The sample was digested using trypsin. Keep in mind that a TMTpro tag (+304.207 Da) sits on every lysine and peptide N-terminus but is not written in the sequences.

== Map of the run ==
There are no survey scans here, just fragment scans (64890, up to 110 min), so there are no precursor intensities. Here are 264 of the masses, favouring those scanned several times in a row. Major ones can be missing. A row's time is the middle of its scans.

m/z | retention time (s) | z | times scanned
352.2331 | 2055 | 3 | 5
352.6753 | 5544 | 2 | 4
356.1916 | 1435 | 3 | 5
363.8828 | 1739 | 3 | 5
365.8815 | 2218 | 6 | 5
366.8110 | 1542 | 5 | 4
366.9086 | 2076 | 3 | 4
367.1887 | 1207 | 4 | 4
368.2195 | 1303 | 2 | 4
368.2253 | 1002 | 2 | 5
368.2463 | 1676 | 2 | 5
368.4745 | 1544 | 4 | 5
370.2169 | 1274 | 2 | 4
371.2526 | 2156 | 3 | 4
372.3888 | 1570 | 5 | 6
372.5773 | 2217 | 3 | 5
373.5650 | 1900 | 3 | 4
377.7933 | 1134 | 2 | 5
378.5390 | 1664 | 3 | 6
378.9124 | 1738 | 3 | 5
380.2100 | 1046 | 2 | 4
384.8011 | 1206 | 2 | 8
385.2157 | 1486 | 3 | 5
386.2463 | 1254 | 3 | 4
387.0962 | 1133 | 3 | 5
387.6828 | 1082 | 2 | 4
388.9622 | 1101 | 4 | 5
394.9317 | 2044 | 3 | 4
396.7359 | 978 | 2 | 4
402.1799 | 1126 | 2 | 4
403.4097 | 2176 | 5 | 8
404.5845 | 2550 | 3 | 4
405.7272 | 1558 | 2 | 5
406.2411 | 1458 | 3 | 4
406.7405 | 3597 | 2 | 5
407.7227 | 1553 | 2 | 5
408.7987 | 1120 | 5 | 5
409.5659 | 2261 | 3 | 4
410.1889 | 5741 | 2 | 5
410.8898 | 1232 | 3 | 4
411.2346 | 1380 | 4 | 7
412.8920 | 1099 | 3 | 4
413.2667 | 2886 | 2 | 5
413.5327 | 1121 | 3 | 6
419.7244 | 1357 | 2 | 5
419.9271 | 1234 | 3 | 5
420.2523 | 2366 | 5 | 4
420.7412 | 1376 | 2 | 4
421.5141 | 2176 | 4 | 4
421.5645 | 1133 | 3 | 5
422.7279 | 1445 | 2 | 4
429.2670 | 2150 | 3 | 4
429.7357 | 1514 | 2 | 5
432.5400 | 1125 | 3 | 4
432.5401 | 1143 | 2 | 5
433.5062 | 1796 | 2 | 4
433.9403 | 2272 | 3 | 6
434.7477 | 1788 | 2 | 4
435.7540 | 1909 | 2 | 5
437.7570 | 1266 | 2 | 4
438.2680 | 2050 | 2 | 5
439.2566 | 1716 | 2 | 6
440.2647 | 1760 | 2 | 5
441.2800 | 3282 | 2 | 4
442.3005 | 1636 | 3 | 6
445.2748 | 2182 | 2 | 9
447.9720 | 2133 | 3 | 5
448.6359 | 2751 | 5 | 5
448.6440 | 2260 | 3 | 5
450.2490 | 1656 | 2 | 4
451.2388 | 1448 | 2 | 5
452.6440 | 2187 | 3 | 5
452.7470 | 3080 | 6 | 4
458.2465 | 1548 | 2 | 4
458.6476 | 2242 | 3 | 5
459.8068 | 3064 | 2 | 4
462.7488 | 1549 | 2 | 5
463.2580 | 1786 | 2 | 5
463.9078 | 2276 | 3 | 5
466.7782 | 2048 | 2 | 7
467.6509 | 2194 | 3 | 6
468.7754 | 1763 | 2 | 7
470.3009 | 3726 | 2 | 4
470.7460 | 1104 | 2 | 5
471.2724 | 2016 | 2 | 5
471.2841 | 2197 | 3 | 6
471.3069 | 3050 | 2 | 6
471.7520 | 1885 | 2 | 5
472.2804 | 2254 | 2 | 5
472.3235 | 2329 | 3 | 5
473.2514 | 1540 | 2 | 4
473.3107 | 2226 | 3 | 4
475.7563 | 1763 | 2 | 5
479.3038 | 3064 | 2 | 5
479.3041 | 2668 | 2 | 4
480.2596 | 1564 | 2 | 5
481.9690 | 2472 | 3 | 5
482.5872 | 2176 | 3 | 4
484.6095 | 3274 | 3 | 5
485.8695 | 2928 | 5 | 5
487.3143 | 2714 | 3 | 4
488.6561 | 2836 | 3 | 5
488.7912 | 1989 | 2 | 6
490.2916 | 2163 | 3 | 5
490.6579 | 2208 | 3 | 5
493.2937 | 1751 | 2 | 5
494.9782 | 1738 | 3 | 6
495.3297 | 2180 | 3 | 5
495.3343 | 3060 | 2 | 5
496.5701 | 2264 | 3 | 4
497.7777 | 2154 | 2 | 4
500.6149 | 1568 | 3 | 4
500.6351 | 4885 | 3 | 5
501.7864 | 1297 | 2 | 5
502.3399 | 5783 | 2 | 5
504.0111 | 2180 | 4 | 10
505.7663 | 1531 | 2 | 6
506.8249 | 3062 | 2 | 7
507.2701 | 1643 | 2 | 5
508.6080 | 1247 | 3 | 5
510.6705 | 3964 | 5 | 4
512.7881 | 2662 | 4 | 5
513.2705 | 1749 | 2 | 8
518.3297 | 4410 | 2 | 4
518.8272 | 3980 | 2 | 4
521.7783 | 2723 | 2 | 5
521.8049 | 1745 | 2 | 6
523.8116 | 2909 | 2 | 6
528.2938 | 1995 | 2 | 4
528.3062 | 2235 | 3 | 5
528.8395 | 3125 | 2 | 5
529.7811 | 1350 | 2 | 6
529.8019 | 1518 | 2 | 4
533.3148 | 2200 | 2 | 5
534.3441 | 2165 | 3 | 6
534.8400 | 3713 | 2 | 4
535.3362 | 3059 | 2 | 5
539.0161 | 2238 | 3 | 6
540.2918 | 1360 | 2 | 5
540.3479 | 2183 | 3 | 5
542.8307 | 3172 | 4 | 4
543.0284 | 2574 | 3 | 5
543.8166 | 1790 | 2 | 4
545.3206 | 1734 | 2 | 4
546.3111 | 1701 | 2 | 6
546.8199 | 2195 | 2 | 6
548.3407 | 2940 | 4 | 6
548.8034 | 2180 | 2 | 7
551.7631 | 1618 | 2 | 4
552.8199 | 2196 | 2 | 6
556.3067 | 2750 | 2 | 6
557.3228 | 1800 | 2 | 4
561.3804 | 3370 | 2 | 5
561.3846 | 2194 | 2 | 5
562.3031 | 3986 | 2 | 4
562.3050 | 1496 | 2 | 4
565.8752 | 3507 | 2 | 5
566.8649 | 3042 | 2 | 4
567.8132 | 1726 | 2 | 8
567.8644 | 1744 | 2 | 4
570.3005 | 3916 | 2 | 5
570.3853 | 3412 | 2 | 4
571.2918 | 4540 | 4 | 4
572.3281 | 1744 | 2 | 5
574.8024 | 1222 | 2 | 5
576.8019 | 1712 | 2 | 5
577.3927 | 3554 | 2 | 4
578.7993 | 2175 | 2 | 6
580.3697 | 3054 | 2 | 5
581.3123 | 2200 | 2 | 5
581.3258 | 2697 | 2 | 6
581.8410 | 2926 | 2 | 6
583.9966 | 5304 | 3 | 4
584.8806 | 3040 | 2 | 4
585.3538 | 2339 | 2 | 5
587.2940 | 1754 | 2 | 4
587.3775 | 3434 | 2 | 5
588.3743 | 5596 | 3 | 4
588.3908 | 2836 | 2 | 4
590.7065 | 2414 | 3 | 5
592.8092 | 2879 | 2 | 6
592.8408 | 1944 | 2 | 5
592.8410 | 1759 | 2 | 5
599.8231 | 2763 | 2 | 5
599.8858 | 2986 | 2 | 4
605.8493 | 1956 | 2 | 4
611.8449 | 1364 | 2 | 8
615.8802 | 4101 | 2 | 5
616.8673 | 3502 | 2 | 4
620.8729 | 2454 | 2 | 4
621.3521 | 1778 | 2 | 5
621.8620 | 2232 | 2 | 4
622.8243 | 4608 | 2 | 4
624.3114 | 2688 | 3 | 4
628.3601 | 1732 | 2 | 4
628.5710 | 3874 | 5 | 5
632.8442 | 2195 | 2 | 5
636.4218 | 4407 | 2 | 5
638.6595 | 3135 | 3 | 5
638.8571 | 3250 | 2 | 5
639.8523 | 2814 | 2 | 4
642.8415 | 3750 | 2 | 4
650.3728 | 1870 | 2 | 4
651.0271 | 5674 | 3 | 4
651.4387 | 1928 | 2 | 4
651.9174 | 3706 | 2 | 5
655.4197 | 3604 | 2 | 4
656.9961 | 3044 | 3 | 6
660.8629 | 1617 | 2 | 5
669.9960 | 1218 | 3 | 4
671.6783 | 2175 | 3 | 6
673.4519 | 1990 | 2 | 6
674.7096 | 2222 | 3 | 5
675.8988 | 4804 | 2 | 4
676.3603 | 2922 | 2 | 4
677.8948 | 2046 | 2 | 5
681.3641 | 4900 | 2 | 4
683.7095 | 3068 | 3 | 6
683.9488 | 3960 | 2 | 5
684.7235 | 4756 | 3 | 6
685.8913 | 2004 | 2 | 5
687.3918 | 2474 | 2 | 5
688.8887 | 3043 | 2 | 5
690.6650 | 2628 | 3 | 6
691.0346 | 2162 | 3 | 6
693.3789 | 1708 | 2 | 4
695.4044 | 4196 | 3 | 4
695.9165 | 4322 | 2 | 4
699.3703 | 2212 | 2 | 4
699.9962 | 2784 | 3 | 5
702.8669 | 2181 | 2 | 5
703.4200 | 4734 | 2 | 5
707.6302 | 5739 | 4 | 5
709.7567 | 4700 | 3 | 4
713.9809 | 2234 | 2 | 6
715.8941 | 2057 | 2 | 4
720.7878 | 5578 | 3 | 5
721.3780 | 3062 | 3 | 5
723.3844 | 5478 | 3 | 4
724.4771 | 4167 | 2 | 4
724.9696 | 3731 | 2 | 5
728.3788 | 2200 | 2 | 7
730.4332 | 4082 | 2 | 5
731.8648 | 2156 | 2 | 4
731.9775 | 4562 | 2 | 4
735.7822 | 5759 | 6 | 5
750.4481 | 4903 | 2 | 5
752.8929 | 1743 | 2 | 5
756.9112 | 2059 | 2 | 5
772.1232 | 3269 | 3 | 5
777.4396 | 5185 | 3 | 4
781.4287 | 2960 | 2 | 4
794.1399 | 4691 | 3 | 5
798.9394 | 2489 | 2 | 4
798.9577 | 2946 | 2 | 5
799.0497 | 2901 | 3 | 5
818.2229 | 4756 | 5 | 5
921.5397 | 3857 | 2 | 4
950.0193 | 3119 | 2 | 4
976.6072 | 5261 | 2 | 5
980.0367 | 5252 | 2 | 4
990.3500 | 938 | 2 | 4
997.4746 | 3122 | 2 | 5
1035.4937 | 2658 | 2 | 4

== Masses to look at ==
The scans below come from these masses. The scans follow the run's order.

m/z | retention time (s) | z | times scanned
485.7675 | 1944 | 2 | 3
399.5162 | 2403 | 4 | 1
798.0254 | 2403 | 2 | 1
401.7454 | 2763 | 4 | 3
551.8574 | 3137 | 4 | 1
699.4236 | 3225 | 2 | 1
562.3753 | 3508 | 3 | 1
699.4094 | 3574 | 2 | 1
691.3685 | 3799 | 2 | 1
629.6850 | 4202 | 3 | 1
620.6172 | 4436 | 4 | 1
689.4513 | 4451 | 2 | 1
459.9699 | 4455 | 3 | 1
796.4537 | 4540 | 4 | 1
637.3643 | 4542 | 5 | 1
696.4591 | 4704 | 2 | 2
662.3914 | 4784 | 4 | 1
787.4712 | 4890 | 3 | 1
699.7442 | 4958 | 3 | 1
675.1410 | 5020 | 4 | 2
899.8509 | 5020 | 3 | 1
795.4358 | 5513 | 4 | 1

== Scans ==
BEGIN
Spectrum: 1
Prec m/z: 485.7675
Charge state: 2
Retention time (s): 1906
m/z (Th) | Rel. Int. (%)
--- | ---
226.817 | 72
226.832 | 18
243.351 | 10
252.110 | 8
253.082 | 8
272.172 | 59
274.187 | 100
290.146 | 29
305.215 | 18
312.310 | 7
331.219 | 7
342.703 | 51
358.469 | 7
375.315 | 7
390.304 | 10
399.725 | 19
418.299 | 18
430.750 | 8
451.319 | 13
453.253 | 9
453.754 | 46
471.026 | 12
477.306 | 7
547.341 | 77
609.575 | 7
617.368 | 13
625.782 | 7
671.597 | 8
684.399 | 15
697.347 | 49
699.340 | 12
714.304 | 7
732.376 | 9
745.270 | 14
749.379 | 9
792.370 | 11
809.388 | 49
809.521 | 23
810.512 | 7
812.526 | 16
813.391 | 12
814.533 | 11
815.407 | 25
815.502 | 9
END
Marked peaks: nothing assigned
Best hit: not identified

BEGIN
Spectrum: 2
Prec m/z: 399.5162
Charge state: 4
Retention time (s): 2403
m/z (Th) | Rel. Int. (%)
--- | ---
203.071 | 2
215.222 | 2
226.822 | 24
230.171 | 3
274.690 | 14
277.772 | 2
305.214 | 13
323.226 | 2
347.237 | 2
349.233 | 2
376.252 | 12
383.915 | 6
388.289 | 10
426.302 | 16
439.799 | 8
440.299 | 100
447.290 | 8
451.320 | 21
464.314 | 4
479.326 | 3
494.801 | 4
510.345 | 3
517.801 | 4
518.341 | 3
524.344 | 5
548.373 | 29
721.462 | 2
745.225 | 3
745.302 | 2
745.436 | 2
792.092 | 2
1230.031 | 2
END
Marked peaks:
* 451.32 = y1 +K
* 548.37 = y2 +P
* 274.69 = y2^2
* 376.25 = b1 +A
* 447.29 = b2 +A
* 440.30 = b3^2 +K
* 524.34 = b5^2 +PA
* 305.21 = cleaved tag
Best hit: AAKPAPK
Chance of being right: 0.98

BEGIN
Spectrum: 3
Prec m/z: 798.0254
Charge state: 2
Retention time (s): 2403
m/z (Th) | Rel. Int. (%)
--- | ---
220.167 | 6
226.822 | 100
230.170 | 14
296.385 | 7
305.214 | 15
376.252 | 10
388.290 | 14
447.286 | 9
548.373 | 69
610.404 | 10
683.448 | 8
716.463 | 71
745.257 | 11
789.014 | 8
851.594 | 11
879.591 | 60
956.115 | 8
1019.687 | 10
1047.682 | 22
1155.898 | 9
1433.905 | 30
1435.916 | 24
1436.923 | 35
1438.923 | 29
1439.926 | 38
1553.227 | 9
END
Same neutral mass as scan 2, in a different charge state and at about the same time. The peaks in common include scan 2's b1, b2 and y2.
Marked peaks:
* 548.37 = y2 +PK
* 716.46 = y4 +PA
* 610.40 = y6^2 +AK
* 376.25 = b1 +A
* 447.29 = b2 +A
* 879.59 = b3 +K
* 1047.68 = b5 +PA
* 851.59 = a3
* 1019.69 = a5
* 789.01 = parent-H2O^2
* 305.21 = cleaved tag
Best hit: AAKPAPK
Chance of being right: 0.90

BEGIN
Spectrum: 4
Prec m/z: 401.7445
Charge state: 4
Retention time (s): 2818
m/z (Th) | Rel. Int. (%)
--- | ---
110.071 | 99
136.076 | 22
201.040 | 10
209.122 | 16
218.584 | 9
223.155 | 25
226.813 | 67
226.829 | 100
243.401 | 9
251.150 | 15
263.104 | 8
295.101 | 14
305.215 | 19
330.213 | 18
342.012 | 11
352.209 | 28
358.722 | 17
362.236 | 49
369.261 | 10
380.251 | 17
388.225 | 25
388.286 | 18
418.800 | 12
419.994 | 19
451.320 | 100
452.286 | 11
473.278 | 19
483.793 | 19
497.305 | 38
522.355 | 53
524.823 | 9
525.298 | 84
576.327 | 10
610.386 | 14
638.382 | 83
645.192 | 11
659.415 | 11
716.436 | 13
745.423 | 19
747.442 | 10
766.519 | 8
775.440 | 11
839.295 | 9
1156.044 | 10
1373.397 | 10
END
Marked peaks:
* 451.32 = y1 +K
* 522.36 = y2 +A
* 659.42 = y3 +H
* 330.21 = y3^2
* 716.44 = y4 +G
* 358.72 = y4^2
* 483.79 = y6^2 +HL
* 362.24 = b1 +G
* 525.30 = b2 +Y
* 638.38 = b3 +L
* 775.44 = b4 +H
* 388.23 = b4^2
* 473.28 = b6^2 +LG
* 497.31 = a2
* 610.39 = a3
* 747.44 = a4
* 223.16 = int. LH-CO
* 251.15 = int. LH
* 110.07 = immonium H
* 136.08 = immonium Y
* 305.22 = cleaved tag
Best hit: GYLHLGHAK
Chance of being right: 0.50
Other candidates: GYLHIGHAK [0.50]

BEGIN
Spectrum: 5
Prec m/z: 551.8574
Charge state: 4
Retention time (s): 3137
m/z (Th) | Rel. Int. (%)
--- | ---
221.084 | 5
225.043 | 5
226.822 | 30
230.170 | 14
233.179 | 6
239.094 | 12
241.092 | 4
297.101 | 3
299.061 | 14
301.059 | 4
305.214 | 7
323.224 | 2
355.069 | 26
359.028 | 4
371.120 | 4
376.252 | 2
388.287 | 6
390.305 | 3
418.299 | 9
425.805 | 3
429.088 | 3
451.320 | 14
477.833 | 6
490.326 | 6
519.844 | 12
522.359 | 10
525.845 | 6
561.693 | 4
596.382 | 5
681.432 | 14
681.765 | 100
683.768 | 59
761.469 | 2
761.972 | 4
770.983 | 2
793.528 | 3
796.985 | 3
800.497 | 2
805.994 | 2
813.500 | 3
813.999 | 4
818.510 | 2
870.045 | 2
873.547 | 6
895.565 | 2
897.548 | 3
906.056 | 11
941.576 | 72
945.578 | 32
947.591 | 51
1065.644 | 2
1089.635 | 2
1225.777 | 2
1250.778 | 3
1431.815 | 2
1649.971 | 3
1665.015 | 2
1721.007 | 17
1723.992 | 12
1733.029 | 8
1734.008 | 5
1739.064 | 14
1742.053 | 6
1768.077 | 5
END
Marked peaks:
* 451.32 = y1 +K
* 522.36 = y2 +A
* 477.83 = y3^2 +K
* 1225.78 = y6 +AAE
* 596.38 = y8^3 +KE
* 418.30 = b1 +L
* 425.81 = b2^2 +K
* 490.33 = b3^2 +E
* 525.85 = b4^2 +A
* 561.69 = b7^3 +AEK
* 390.31 = a1
* 305.21 = cleaved tag
Best hit: LKEAAEKAK
Chance of being right: 0.90

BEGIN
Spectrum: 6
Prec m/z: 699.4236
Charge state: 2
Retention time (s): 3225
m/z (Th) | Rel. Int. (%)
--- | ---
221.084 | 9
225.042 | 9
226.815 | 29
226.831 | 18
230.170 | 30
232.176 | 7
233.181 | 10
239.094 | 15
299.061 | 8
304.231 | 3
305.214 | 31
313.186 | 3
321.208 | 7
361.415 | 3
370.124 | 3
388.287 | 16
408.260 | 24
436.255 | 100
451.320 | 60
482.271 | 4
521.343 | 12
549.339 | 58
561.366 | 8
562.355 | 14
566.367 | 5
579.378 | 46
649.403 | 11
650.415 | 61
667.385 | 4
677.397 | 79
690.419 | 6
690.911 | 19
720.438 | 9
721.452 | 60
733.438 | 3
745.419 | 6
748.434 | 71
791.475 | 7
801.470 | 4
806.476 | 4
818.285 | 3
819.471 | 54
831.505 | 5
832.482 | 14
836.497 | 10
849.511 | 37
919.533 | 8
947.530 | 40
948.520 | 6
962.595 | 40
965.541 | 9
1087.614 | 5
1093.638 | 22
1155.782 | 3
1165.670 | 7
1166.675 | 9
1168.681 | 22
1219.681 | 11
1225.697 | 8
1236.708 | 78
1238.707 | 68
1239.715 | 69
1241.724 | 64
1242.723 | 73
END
Marked peaks:
* 451.32 = y1 +K
* 579.38 = y2 +Q
* 650.42 = y3 +A
* 721.45 = y4 +A
* 849.51 = y5 +Q
* 962.60 = y6 +L
* 436.26 = b1 +M
* 549.34 = b2 +L
* 677.40 = b3 +Q
* 748.43 = b4 +A
* 819.47 = b5 +A
* 947.53 = b6 +Q
* 561.37 = y2-H2O
* 562.36 = y2-NH3
* 832.48 = y5-NH3
* 408.26 = a1
* 521.34 = a2
* 649.40 = a3
* 720.44 = a4
* 791.48 = a5
* 919.53 = a6
* 690.42 = parent-H2O^2
* 690.91 = parent-NH3^2
* 313.19 = int. LQA
* 305.21 = cleaved tag
Best hit: MLQAAQK
Chance of being right: 0.99

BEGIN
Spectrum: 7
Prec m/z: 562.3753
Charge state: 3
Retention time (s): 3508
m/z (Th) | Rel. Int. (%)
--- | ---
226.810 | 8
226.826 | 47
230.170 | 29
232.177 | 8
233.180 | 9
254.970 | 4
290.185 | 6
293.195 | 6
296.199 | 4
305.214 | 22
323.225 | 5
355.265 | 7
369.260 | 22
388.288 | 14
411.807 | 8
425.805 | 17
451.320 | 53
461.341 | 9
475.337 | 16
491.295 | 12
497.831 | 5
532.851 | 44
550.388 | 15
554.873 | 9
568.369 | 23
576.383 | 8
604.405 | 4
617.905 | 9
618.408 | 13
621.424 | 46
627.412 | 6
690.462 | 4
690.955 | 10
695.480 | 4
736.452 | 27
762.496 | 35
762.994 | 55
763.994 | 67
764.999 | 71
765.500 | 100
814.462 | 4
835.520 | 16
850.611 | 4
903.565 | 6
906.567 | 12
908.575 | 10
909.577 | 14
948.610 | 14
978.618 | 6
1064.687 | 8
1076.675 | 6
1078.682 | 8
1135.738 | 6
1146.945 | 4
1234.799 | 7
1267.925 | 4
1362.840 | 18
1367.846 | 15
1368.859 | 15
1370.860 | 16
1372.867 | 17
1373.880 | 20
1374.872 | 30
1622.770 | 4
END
Marked peaks:
* 451.32 = y1 +K
* 550.39 = y2 +V
* 621.42 = y3 +A
* 736.45 = y4 +D
* 835.52 = y5 +V
* 948.61 = y6 +L
* 369.26 = b1^2 +K
* 425.81 = b2^2 +L
* 475.34 = b3^2 +V
* 1064.69 = b4 +D
* 532.85 = b4^2
* 1135.74 = b5 +A
* 568.37 = b5^2
* 1234.80 = b6 +V
* 617.91 = b6^2
* 604.41 = y3-NH3
* 305.21 = cleaved tag
* 618.41 = b6^2 M+1
Best hit: KLVDAVK
Chance of being right: 0.99

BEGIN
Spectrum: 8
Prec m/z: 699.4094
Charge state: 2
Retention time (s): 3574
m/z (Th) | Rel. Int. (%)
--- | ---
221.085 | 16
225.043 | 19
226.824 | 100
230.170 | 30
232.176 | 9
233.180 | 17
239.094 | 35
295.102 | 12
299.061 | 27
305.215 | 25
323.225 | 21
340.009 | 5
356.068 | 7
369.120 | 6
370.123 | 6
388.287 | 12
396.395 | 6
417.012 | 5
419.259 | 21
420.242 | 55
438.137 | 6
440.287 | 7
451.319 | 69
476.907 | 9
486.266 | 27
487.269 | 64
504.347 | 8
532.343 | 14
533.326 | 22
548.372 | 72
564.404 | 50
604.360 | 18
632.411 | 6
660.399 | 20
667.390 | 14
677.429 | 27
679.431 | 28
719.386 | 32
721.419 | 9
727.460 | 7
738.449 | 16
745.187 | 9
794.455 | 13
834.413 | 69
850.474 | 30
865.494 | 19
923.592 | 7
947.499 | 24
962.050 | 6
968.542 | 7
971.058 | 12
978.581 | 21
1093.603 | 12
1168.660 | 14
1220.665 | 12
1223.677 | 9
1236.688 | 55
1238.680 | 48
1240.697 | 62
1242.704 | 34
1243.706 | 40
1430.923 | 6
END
Marked peaks:
* 451.32 = y1 +K
* 564.40 = y2 +I
* 679.43 = y3 +D
* 794.46 = y4 +D
* 865.49 = y5 +A
* 978.58 = y6 +I
* 420.24 = b1 +D
* 533.33 = b2 +I
* 604.36 = b3 +A
* 719.39 = b4 +D
* 834.41 = b5 +D
* 947.50 = b6 +I
* 305.22 = cleaved tag
Best hit: DIADDIK
Chance of being right: 0.99

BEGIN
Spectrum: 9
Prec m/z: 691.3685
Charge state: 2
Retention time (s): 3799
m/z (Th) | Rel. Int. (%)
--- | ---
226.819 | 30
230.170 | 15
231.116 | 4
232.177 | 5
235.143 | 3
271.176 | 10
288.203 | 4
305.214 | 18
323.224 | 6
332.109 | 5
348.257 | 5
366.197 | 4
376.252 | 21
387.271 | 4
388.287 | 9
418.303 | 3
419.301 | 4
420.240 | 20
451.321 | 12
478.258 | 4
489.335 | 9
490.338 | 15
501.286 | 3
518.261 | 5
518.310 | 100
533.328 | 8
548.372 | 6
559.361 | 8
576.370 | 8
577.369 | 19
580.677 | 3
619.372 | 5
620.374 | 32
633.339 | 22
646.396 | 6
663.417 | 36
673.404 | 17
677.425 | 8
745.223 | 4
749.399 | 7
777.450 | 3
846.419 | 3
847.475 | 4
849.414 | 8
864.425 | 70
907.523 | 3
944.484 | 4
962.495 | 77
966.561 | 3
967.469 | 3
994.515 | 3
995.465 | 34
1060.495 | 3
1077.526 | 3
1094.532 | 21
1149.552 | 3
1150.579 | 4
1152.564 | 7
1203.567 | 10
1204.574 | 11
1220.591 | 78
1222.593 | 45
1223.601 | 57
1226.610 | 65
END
Marked peaks:
* 288.20 = y2 +IR
* 387.27 = y3 +V
* 518.31 = y4 +M
* 633.34 = y5 +D
* 849.41 = y7 +SE
* 962.50 = y8 +L
* 420.24 = b1 +D
* 533.33 = b2 +L
* 749.40 = b4 +SE
* 864.43 = b5 +D
* 995.47 = b6 +M
* 1094.53 = b7 +V
* 271.18 = y2-NH3
* 501.29 = y4-NH3
* 944.48 = y8-H2O
* 846.42 = b5-H2O
* 967.47 = a6
* 332.11 = int. SED
* 305.21 = cleaved tag
Best hit: DLSEDMVIR
Chance of being right: 0.99

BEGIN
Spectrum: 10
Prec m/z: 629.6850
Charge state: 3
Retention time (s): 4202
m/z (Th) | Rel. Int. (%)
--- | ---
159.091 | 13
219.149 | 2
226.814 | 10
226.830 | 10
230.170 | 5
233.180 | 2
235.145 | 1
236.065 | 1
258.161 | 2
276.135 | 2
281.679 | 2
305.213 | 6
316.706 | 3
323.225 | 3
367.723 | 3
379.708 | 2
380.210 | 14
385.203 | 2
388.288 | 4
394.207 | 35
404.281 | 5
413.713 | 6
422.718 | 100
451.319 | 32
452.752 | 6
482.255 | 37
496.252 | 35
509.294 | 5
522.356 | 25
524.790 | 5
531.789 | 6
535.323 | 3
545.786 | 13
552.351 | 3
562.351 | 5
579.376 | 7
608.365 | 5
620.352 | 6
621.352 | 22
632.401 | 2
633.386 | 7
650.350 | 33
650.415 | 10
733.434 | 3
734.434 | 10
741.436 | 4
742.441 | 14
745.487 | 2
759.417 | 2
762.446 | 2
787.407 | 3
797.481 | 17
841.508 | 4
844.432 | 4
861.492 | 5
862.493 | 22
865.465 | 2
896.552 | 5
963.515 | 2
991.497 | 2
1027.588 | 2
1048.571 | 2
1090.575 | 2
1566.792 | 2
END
Marked peaks:
* 451.32 = y1 +K
* 522.36 = y2 +A
* 650.42 = y3 +Q
* 797.48 = y4 +F
* 896.55 = y5 +V
* 404.28 = b1 +V
* 535.32 = b2 +M
* 650.35 = b3 +D
* 787.41 = b4 +H
* 394.21 = b4^2
* 844.43 = b5 +G
* 422.72 = b5^2
* 991.50 = b6 +F
* 496.25 = b6^2
* 1090.58 = b7 +V
* 545.79 = b7^2
* 632.40 = y3-H2O
* 633.39 = y3-NH3
* 385.20 = b4-H2O^2
* 413.71 = b5-H2O^2
* 759.42 = a4
* 276.14 = int. FQ
* 305.21 = cleaved tag
Best hit: VMDHGFVFQAK
Chance of being right: 0.99
Likely also present: TTNIQWVYQK (3+), giving y2 579.38, b3 621.35, b4 734.43, y3 742.44, y4 841.51, b5 862.49, y5 1027.59, b6 1048.57

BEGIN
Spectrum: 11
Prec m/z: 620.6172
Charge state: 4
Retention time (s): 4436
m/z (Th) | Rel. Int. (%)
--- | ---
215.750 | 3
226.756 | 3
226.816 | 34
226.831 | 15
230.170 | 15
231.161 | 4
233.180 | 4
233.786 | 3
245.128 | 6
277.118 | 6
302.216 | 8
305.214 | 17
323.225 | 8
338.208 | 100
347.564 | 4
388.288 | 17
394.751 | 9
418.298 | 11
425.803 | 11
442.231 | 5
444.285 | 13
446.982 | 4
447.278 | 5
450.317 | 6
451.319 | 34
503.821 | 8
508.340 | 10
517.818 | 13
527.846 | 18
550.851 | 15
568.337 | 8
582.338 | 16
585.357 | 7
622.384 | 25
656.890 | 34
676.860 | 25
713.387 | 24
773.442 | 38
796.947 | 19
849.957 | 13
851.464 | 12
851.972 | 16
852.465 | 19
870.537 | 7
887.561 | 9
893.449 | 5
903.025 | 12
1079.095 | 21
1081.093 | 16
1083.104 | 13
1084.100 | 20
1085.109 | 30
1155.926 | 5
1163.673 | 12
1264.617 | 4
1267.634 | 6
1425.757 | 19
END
Marked peaks:
* 451.32 = y1 +K
* 622.38 = y3 +GN
* 527.85 = y4^2 +K
* 585.36 = y5^2 +D
* 796.95 = y8^2 +FEF
* 903.03 = y10^2 +LV
* 231.16 = b1^2 +R
* 338.21 = b3^2 +VD
* 394.75 = b4^2 +L
* 887.56 = b5 +V
* 444.29 = b5^2
* 517.82 = b6^2 +F
* 1163.67 = b7 +E
* 582.34 = b7^2
* 1425.76 = b9 +FD
* 713.39 = b9^2
* 870.54 = b5-NH3
* 277.12 = int. FE
* 305.21 = cleaved tag
Best hit: RVDLVFEFDKGNK
Chance of being right: 0.99

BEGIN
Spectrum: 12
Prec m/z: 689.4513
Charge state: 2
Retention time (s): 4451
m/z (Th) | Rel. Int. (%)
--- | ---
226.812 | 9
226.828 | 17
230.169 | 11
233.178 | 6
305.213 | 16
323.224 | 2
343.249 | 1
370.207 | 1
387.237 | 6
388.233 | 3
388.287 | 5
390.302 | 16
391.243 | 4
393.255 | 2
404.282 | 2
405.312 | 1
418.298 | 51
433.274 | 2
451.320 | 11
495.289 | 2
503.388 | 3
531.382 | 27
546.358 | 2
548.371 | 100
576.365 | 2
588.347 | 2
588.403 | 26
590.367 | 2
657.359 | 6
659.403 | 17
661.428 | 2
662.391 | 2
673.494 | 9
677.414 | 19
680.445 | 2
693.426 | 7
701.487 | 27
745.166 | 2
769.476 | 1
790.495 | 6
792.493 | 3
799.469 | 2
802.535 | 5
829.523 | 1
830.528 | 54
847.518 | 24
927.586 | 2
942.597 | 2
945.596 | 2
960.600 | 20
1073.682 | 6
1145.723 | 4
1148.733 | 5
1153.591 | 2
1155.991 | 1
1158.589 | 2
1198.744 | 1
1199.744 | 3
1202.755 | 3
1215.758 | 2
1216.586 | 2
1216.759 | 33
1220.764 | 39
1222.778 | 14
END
Marked peaks:
* 451.32 = y1 +K
* 548.37 = y2 +P
* 677.41 = y3 +E
* 790.50 = y4 +I
* 847.52 = y5 +G
* 960.60 = y6 +L
* 418.30 = b1 +L
* 531.38 = b2 +L
* 588.40 = b3 +G
* 701.49 = b4 +I
* 830.53 = b5 +E
* 927.59 = b6 +P
* 659.40 = y3-H2O
* 387.24 = y4-NH3^2
* 942.60 = y6-H2O
* 390.30 = a1
* 503.39 = a2
* 673.49 = a4
* 802.54 = a5
* 680.45 = parent-H2O^2
* 305.21 = cleaved tag
Best hit: LLGIEPK
Chance of being right: 0.99

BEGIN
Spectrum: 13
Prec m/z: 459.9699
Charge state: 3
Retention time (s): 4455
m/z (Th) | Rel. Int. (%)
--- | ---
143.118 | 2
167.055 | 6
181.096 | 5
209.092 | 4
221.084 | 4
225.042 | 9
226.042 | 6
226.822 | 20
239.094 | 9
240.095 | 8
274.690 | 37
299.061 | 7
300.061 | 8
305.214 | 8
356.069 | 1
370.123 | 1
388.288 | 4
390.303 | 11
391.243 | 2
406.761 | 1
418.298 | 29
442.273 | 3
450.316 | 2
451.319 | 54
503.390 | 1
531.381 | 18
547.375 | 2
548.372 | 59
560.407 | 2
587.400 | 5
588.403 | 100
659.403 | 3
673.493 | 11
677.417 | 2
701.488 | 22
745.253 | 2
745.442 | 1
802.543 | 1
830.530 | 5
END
Same neutral mass as scan 12, in a different charge state and at about the same time. The peaks in common include that scan's b1, b2, b3, b4, b5, y1, y2 and y3.
Marked peaks:
* 451.32 = y1 +K
* 548.37 = y2 +P
* 274.69 = y2^2
* 677.42 = y3 +E
* 418.30 = b1 +L
* 531.38 = b2 +L
* 588.40 = b3 +G
* 701.49 = b4 +I
* 830.53 = b5 +E
* 659.40 = y3-H2O
* 390.30 = a1
* 503.39 = a2
* 560.41 = a3
* 673.49 = a4
* 305.21 = cleaved tag
Best hit: LLGIEPK
Chance of being right: 0.98

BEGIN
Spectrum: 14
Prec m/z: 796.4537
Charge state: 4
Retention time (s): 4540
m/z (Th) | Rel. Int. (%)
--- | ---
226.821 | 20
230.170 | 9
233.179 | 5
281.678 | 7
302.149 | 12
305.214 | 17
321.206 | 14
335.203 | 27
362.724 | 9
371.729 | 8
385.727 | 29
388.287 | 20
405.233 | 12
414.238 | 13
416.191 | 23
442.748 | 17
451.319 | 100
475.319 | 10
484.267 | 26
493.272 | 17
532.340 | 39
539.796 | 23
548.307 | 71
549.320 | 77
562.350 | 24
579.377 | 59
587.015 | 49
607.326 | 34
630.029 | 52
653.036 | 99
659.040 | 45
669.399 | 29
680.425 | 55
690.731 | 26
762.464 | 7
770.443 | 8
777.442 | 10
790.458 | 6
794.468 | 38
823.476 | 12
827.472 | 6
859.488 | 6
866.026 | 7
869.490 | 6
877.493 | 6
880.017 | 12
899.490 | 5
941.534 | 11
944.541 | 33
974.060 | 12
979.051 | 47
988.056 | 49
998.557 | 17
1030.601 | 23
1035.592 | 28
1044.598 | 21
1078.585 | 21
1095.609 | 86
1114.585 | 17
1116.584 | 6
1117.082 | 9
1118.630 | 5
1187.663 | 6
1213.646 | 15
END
Marked peaks:
* 451.32 = y1 +K
* 579.38 = y2 +Q
* 680.43 = y3 +T
* 794.47 = y4 +N
* 941.53 = y5 +F
* 998.56 = y6 +G
* 1095.61 = y7 +P
* 548.31 = y7^2
* 475.32 = b2 +GL
* 532.34 = b3 +G
* 669.40 = b4 +H
* 335.20 = b4^2
* 770.44 = b5 +T
* 385.73 = b5^2
* 827.47 = b6 +G
* 414.24 = b6^2
* 442.75 = b7^2 +G
* 493.27 = b8^2 +T
* 1213.65 = b10 +LD
* 607.33 = b10^2
* 823.48 = b11^2 +K
* 549.32 = b11^3
* 880.02 = b12^2 +L
* 587.02 = b12^3
* 944.54 = b13^2 +E
* 630.03 = b13^3
* 988.06 = b14^2 +S
* 659.04 = b14^3
* 1044.60 = b15^2 +I
* 562.35 = y2-NH3
* 281.68 = y2-NH3^2
* 777.44 = y4-NH3
* 1078.59 = y7-NH3
* 539.80 = y7-NH3^2
* 405.23 = b6-H2O^2
* 484.27 = b8-H2O^2
* 979.05 = b14-H2O^2
* 1035.59 = b15-H2O^2
* 302.15 = int. PGF
* 416.19 = int. PGFN
* 762.46 = int. TLDK
* 790.46 = int. DKLE
* 305.21 = cleaved tag
Best hit: GLGHTGGTLDKLESIPGFNTQK
Chance of being right: 0.99

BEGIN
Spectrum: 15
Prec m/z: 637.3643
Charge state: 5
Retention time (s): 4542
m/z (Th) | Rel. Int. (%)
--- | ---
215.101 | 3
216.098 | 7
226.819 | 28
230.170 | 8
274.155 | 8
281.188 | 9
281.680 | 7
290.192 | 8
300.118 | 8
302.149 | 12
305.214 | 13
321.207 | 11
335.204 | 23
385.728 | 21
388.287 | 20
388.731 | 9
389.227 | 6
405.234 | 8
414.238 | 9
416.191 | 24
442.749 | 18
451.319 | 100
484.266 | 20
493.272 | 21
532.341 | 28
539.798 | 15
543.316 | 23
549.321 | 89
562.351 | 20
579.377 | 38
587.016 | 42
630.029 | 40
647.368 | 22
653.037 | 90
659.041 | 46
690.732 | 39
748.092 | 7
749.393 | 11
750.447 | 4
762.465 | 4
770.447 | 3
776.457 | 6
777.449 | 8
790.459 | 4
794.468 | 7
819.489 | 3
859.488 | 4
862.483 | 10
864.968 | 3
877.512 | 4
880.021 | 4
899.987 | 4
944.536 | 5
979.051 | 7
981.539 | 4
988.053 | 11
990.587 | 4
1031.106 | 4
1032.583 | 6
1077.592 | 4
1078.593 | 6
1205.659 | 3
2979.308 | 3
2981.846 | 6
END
Same neutral mass as scan 14, at another charge and at about the same time. The peaks in common include scan 14's b12^3, b13^2, b13^3, b14^2, b14^3, y1, y2 and y4.
Marked peaks:
* 451.32 = y1 +K
* 579.38 = y2 +Q
* 290.19 = y2^2
* 794.47 = y4 +NT
* 532.34 = b3 +GLG
* 335.20 = b4^2 +H
* 770.45 = b5 +T
* 385.73 = b5^2
* 414.24 = b6^2 +G
* 442.75 = b7^2 +G
* 493.27 = b8^2 +T
* 549.32 = b11^3 +LDK
* 880.02 = b12^2 +L
* 587.02 = b12^3
* 944.54 = b13^2 +E
* 630.03 = b13^3
* 988.05 = b14^2 +S
* 659.04 = b14^3
* 748.09 = b17^3 +IPG
* 562.35 = y2-NH3
* 281.68 = y2-NH3^2
* 776.46 = y4-H2O
* 777.45 = y4-NH3
* 388.73 = y4-H2O^2
* 389.23 = y4-NH3^2
* 981.54 = y6-NH3
* 1077.59 = y7-H2O
* 1078.59 = y7-NH3
* 539.80 = y7-NH3^2
* 405.23 = b6-H2O^2
* 484.27 = b8-H2O^2
* 979.05 = b14-H2O^2
* 216.10 = int. NT
* 302.15 = int. PGF
* 416.19 = int. PGFN
* 762.47 = int. TLDK
* 790.46 = int. DKLE
* 305.21 = cleaved tag
Best hit: GLGHTGGTLDKLESIPGFNTQK
Chance of being right: 0.99

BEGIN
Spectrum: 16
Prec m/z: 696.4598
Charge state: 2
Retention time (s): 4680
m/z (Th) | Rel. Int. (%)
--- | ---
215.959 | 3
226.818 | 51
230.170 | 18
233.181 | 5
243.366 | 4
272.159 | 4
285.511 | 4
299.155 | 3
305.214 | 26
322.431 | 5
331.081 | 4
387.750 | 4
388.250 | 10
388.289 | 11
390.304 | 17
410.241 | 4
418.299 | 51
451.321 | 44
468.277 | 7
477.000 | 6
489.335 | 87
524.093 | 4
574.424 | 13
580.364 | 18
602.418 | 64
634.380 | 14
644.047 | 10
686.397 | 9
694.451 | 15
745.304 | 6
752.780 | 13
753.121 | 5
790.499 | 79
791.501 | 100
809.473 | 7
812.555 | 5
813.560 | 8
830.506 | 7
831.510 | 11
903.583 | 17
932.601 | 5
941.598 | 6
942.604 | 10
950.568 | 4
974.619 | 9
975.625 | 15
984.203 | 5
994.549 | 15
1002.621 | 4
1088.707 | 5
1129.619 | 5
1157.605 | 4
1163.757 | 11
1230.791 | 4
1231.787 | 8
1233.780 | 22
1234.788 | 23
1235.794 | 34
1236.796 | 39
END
Marked peaks:
* 451.32 = y1 +K
* 580.36 = y2 +E
* 790.50 = y4 +PL
* 903.58 = y5 +L
* 974.62 = y6 +A
* 418.30 = b1 +L
* 489.34 = b2 +A
* 602.42 = b3 +L
* 812.56 = b5 +PL
* 941.60 = b6 +E
* 390.30 = a1
* 574.42 = a3
* 305.21 = cleaved tag
Best hit: LALPLEK
Chance of being right: 0.30
Other candidates: LAIPLEK [0.30]

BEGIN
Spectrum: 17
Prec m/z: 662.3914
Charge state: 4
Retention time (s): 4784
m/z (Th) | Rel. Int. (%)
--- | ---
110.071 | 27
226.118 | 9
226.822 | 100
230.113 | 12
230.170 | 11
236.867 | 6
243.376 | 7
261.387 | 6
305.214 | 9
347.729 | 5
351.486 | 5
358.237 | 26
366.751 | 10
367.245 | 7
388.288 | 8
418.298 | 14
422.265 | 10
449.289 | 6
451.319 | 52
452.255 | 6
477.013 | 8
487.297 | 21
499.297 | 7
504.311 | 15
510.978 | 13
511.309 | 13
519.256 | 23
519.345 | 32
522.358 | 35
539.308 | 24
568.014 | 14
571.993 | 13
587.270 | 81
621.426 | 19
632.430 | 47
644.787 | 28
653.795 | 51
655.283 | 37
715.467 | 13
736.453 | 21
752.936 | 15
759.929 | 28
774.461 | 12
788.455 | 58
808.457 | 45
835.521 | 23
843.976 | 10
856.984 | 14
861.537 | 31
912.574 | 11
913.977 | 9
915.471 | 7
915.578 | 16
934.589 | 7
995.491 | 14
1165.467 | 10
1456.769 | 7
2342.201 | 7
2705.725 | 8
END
Marked peaks: nothing assigned
Best hit: not identified

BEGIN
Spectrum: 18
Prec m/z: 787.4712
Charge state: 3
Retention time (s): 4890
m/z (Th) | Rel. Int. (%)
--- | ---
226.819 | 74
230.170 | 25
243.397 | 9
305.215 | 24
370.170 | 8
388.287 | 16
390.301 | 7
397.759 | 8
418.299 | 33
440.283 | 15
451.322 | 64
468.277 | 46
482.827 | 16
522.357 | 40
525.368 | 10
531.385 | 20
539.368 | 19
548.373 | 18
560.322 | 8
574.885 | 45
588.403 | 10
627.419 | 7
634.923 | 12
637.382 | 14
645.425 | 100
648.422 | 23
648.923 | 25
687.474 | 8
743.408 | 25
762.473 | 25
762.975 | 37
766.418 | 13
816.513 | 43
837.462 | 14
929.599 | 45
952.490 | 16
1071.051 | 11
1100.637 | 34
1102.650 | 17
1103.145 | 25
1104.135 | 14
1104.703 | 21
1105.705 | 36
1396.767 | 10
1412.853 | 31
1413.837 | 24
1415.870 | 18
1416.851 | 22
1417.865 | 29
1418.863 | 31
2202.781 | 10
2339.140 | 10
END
Marked peaks:
* 451.32 = y1 +K
* 522.36 = y2 +A
* 637.38 = y3 +D
* 766.42 = y4 +E
* 837.46 = y5 +A
* 952.49 = y6 +D
* 1396.77 = y10
* 482.83 = b3^2 +QKV
* 539.37 = b4^2 +L
* 574.89 = b5^2 +A
* 648.42 = b6^2 +F
* 762.47 = b8^2 +LD
* 305.22 = cleaved tag
* 648.92 = b6^2 M+1
* 762.98 = b8^2 M+1
Best hit: QKVLAFLDAEDAK
Chance of being right: 0.99

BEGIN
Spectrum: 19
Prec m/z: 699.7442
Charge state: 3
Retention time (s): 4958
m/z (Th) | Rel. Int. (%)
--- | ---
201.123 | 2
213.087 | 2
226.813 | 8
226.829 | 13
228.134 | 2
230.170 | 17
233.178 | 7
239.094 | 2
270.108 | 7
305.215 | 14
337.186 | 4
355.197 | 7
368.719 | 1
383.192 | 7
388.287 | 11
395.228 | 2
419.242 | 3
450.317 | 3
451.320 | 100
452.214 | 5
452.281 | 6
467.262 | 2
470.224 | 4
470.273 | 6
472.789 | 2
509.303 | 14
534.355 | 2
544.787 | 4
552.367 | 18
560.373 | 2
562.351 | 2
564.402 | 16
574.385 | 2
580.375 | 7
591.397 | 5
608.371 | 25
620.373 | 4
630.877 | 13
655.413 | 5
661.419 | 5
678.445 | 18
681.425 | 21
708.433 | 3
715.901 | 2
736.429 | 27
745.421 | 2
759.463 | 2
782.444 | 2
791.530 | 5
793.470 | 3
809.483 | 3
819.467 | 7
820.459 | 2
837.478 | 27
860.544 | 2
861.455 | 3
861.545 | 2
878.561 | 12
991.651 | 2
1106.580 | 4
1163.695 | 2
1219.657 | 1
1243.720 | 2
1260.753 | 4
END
Marked peaks:
* 451.32 = y1 +K
* 564.40 = y2 +L
* 678.45 = y3 +N
* 791.53 = y4 +L
* 878.56 = y5 +S
* 991.65 = y6 +I
* 1163.70 = y8 +N[+0.9840]G
* 1260.75 = y9 +P
* 630.88 = y9^2
* 452.28 = b1 +F
* 509.30 = b2 +G
* 608.37 = b3 +V
* 736.43 = b4 +Q
* 837.48 = b5 +T
* 1106.58 = b8 +PN[+0.9840]G
* 1219.66 = b9 +I
* 661.42 = y3-NH3
* 860.54 = y5-H2O
* 1243.72 = y9-NH3
* 819.47 = b5-H2O
* 580.38 = a3
* 708.43 = a4
* 809.48 = a5
* 201.12 = int. IS
* 213.09 = int. PN[+0.9840]
* 228.13 = int. VQ
* 270.11 = int. PN[+0.9840]G
* 383.19 = int. PN[+0.9840]GI
* 470.22 = int. PN[+0.9840]GIS
* 305.22 = cleaved tag
Best hit: FGVQTPN[+0.9840]GISLNLK
Chance of being right: 0.95

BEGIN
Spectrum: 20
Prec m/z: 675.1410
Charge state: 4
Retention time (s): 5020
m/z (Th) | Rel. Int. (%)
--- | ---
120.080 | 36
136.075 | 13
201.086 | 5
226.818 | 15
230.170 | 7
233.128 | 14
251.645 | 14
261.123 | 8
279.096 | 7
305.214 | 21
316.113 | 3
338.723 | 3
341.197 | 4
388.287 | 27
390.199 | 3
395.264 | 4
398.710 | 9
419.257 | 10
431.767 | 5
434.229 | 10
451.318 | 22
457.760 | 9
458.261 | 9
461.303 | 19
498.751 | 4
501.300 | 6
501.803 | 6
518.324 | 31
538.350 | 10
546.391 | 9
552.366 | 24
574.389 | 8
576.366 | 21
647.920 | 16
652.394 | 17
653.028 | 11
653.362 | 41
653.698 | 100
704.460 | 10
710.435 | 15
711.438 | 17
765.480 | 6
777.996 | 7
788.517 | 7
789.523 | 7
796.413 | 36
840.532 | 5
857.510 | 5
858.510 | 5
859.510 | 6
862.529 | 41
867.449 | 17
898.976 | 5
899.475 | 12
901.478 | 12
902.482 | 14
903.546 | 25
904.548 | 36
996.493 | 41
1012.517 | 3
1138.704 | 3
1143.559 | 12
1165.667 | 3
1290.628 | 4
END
Marked peaks:
* 451.32 = y1 +K
* 538.35 = y2 +S
* 652.39 = y3 +N
* 765.48 = y4 +L
* 862.53 = y5 +P
* 431.77 = y5^2
* 647.92 = y6^2 +K
* 704.46 = y7^2 +I
* 778.00 = y8^2 +F
* 419.26 = b1 +N
* 518.32 = b2 +V
* 796.41 = b4 +YD
* 867.45 = b5 +A
* 996.49 = b6 +E
* 1143.56 = b7 +F
* 1290.63 = b8 +F
* 501.30 = b2-NH3
* 316.11 = int. DAE
* 840.53 = int. FFIK
* 120.08 = immonium F
* 136.08 = immonium Y
* 305.21 = cleaved tag
Best hit: NVYDAEFFIKPLNSK
Chance of being right: 0.99
Likely also present: TGLVLDPYFSATK (3+), giving y2 552.37, b3 576.37, y4 710.44, b5 788.52, b6 903.55

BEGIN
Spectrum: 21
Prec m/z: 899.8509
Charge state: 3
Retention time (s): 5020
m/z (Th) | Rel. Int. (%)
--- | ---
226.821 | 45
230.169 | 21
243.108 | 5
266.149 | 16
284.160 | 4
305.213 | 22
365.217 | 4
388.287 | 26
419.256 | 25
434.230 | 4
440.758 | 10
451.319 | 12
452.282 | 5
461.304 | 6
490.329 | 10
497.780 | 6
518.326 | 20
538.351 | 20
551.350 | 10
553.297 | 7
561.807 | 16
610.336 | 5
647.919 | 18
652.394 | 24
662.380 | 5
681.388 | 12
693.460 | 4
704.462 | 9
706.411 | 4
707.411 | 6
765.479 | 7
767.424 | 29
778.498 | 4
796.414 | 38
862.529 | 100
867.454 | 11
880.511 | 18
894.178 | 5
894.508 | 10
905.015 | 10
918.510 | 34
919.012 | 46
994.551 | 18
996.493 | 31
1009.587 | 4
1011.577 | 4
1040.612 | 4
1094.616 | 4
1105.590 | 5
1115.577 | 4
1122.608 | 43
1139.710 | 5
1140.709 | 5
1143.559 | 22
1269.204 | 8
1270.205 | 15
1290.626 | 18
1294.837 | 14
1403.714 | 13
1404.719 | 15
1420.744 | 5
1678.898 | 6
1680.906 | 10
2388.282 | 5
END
The same neutral mass as scan 20, in a different charge state and at about the same time. Shared peaks include scan 20's b8, y1, y2, y3, y4, y5, y6^2 and y7^2.
Marked peaks:
* 451.32 = y1 +K
* 538.35 = y2 +S
* 652.39 = y3 +N
* 765.48 = y4 +L
* 862.53 = y5 +P
* 1294.84 = y6 +K
* 647.92 = y6^2
* 704.46 = y7^2 +I
* 419.26 = b1 +N
* 518.33 = b2 +V
* 681.39 = b3 +Y
* 796.41 = b4 +D
* 867.45 = b5 +A
* 996.49 = b6 +E
* 1143.56 = b7 +F
* 1290.63 = b8 +F
* 1403.71 = b9 +I
* 918.51 = b10^2 +K
* 490.33 = a2
* 894.18 = parent-NH3^3
* 693.46 = int. FIK
* 305.21 = cleaved tag
* 894.51 = parent-NH3^3 M+1
* 919.01 = b10^2 M+1
* 1404.72 = b9 M+1
Best hit: NVYDAEFFIKPLNSK
Chance of being right: 0.99

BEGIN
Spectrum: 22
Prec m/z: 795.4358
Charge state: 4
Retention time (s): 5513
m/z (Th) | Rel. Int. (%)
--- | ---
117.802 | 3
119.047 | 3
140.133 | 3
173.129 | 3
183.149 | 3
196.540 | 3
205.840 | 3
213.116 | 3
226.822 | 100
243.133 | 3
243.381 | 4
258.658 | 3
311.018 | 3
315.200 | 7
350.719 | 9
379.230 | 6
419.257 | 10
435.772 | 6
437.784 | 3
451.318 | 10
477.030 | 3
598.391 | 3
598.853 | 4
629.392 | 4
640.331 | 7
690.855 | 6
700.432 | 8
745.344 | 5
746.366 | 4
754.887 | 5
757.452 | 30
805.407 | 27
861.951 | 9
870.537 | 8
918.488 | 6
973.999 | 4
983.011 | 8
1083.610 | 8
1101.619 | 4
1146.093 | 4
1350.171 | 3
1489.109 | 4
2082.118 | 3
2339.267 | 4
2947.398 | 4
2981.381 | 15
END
Marked peaks:
* 451.32 = y1 +K
* 640.33 = y8^2
* 690.86 = y9^2 +T
* 754.89 = y10^2 +Q
* 805.41 = y11^2 +T
* 861.95 = y12^2 +L
* 918.49 = y13^2 +L
* 983.01 = y14^2 +E
* 419.26 = b1 +N
* 629.39 = b3 +PL
* 700.43 = b4 +A
* 757.45 = b5 +G
* 870.54 = b6 +I
* 1101.62 = b9 +SGS
* 746.37 = y10-NH3^2
* 974.00 = y14-H2O^2
* 1146.09 = y18-H2O^2
* 1083.61 = b9-H2O
* 243.13 = int. IE
Best hit: NPLAGISGSIELLTQTVNNDDDRK
Chance of being right: 0.99

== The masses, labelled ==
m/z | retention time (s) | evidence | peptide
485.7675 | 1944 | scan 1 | unknown
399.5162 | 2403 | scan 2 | AAKPAPK
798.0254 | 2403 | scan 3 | AAKPAPK
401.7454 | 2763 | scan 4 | GYLHLGHAK (I or L uncertain)
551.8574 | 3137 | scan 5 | LKEAAEKAK
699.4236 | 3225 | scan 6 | MLQAAQK
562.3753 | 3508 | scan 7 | KLVDAVK
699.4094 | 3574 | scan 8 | DIADDIK
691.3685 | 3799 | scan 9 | DLSEDMVIR
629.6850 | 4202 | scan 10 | VMDHGFVFQAK
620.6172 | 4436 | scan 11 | RVDLVFEFDKGNK
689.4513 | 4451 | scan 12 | LLGIEPK
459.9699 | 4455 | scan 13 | LLGIEPK
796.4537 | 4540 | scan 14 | GLGHTGGTLDKLESIPGFNTQK
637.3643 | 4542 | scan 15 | GLGHTGGTLDKLESIPGFNTQK
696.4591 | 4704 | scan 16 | LALPLEK (only a guess)
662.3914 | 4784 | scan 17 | unknown
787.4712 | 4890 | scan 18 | QKVLAFLDAEDAK
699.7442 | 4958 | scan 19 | FGVQTPN[+0.9840]GISLNLK
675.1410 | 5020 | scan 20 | NVYDAEFFIKPLNSK
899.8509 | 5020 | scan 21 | NVYDAEFFIKPLNSK
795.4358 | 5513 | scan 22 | NPLAGISGSIELLTQTVNNDDDRK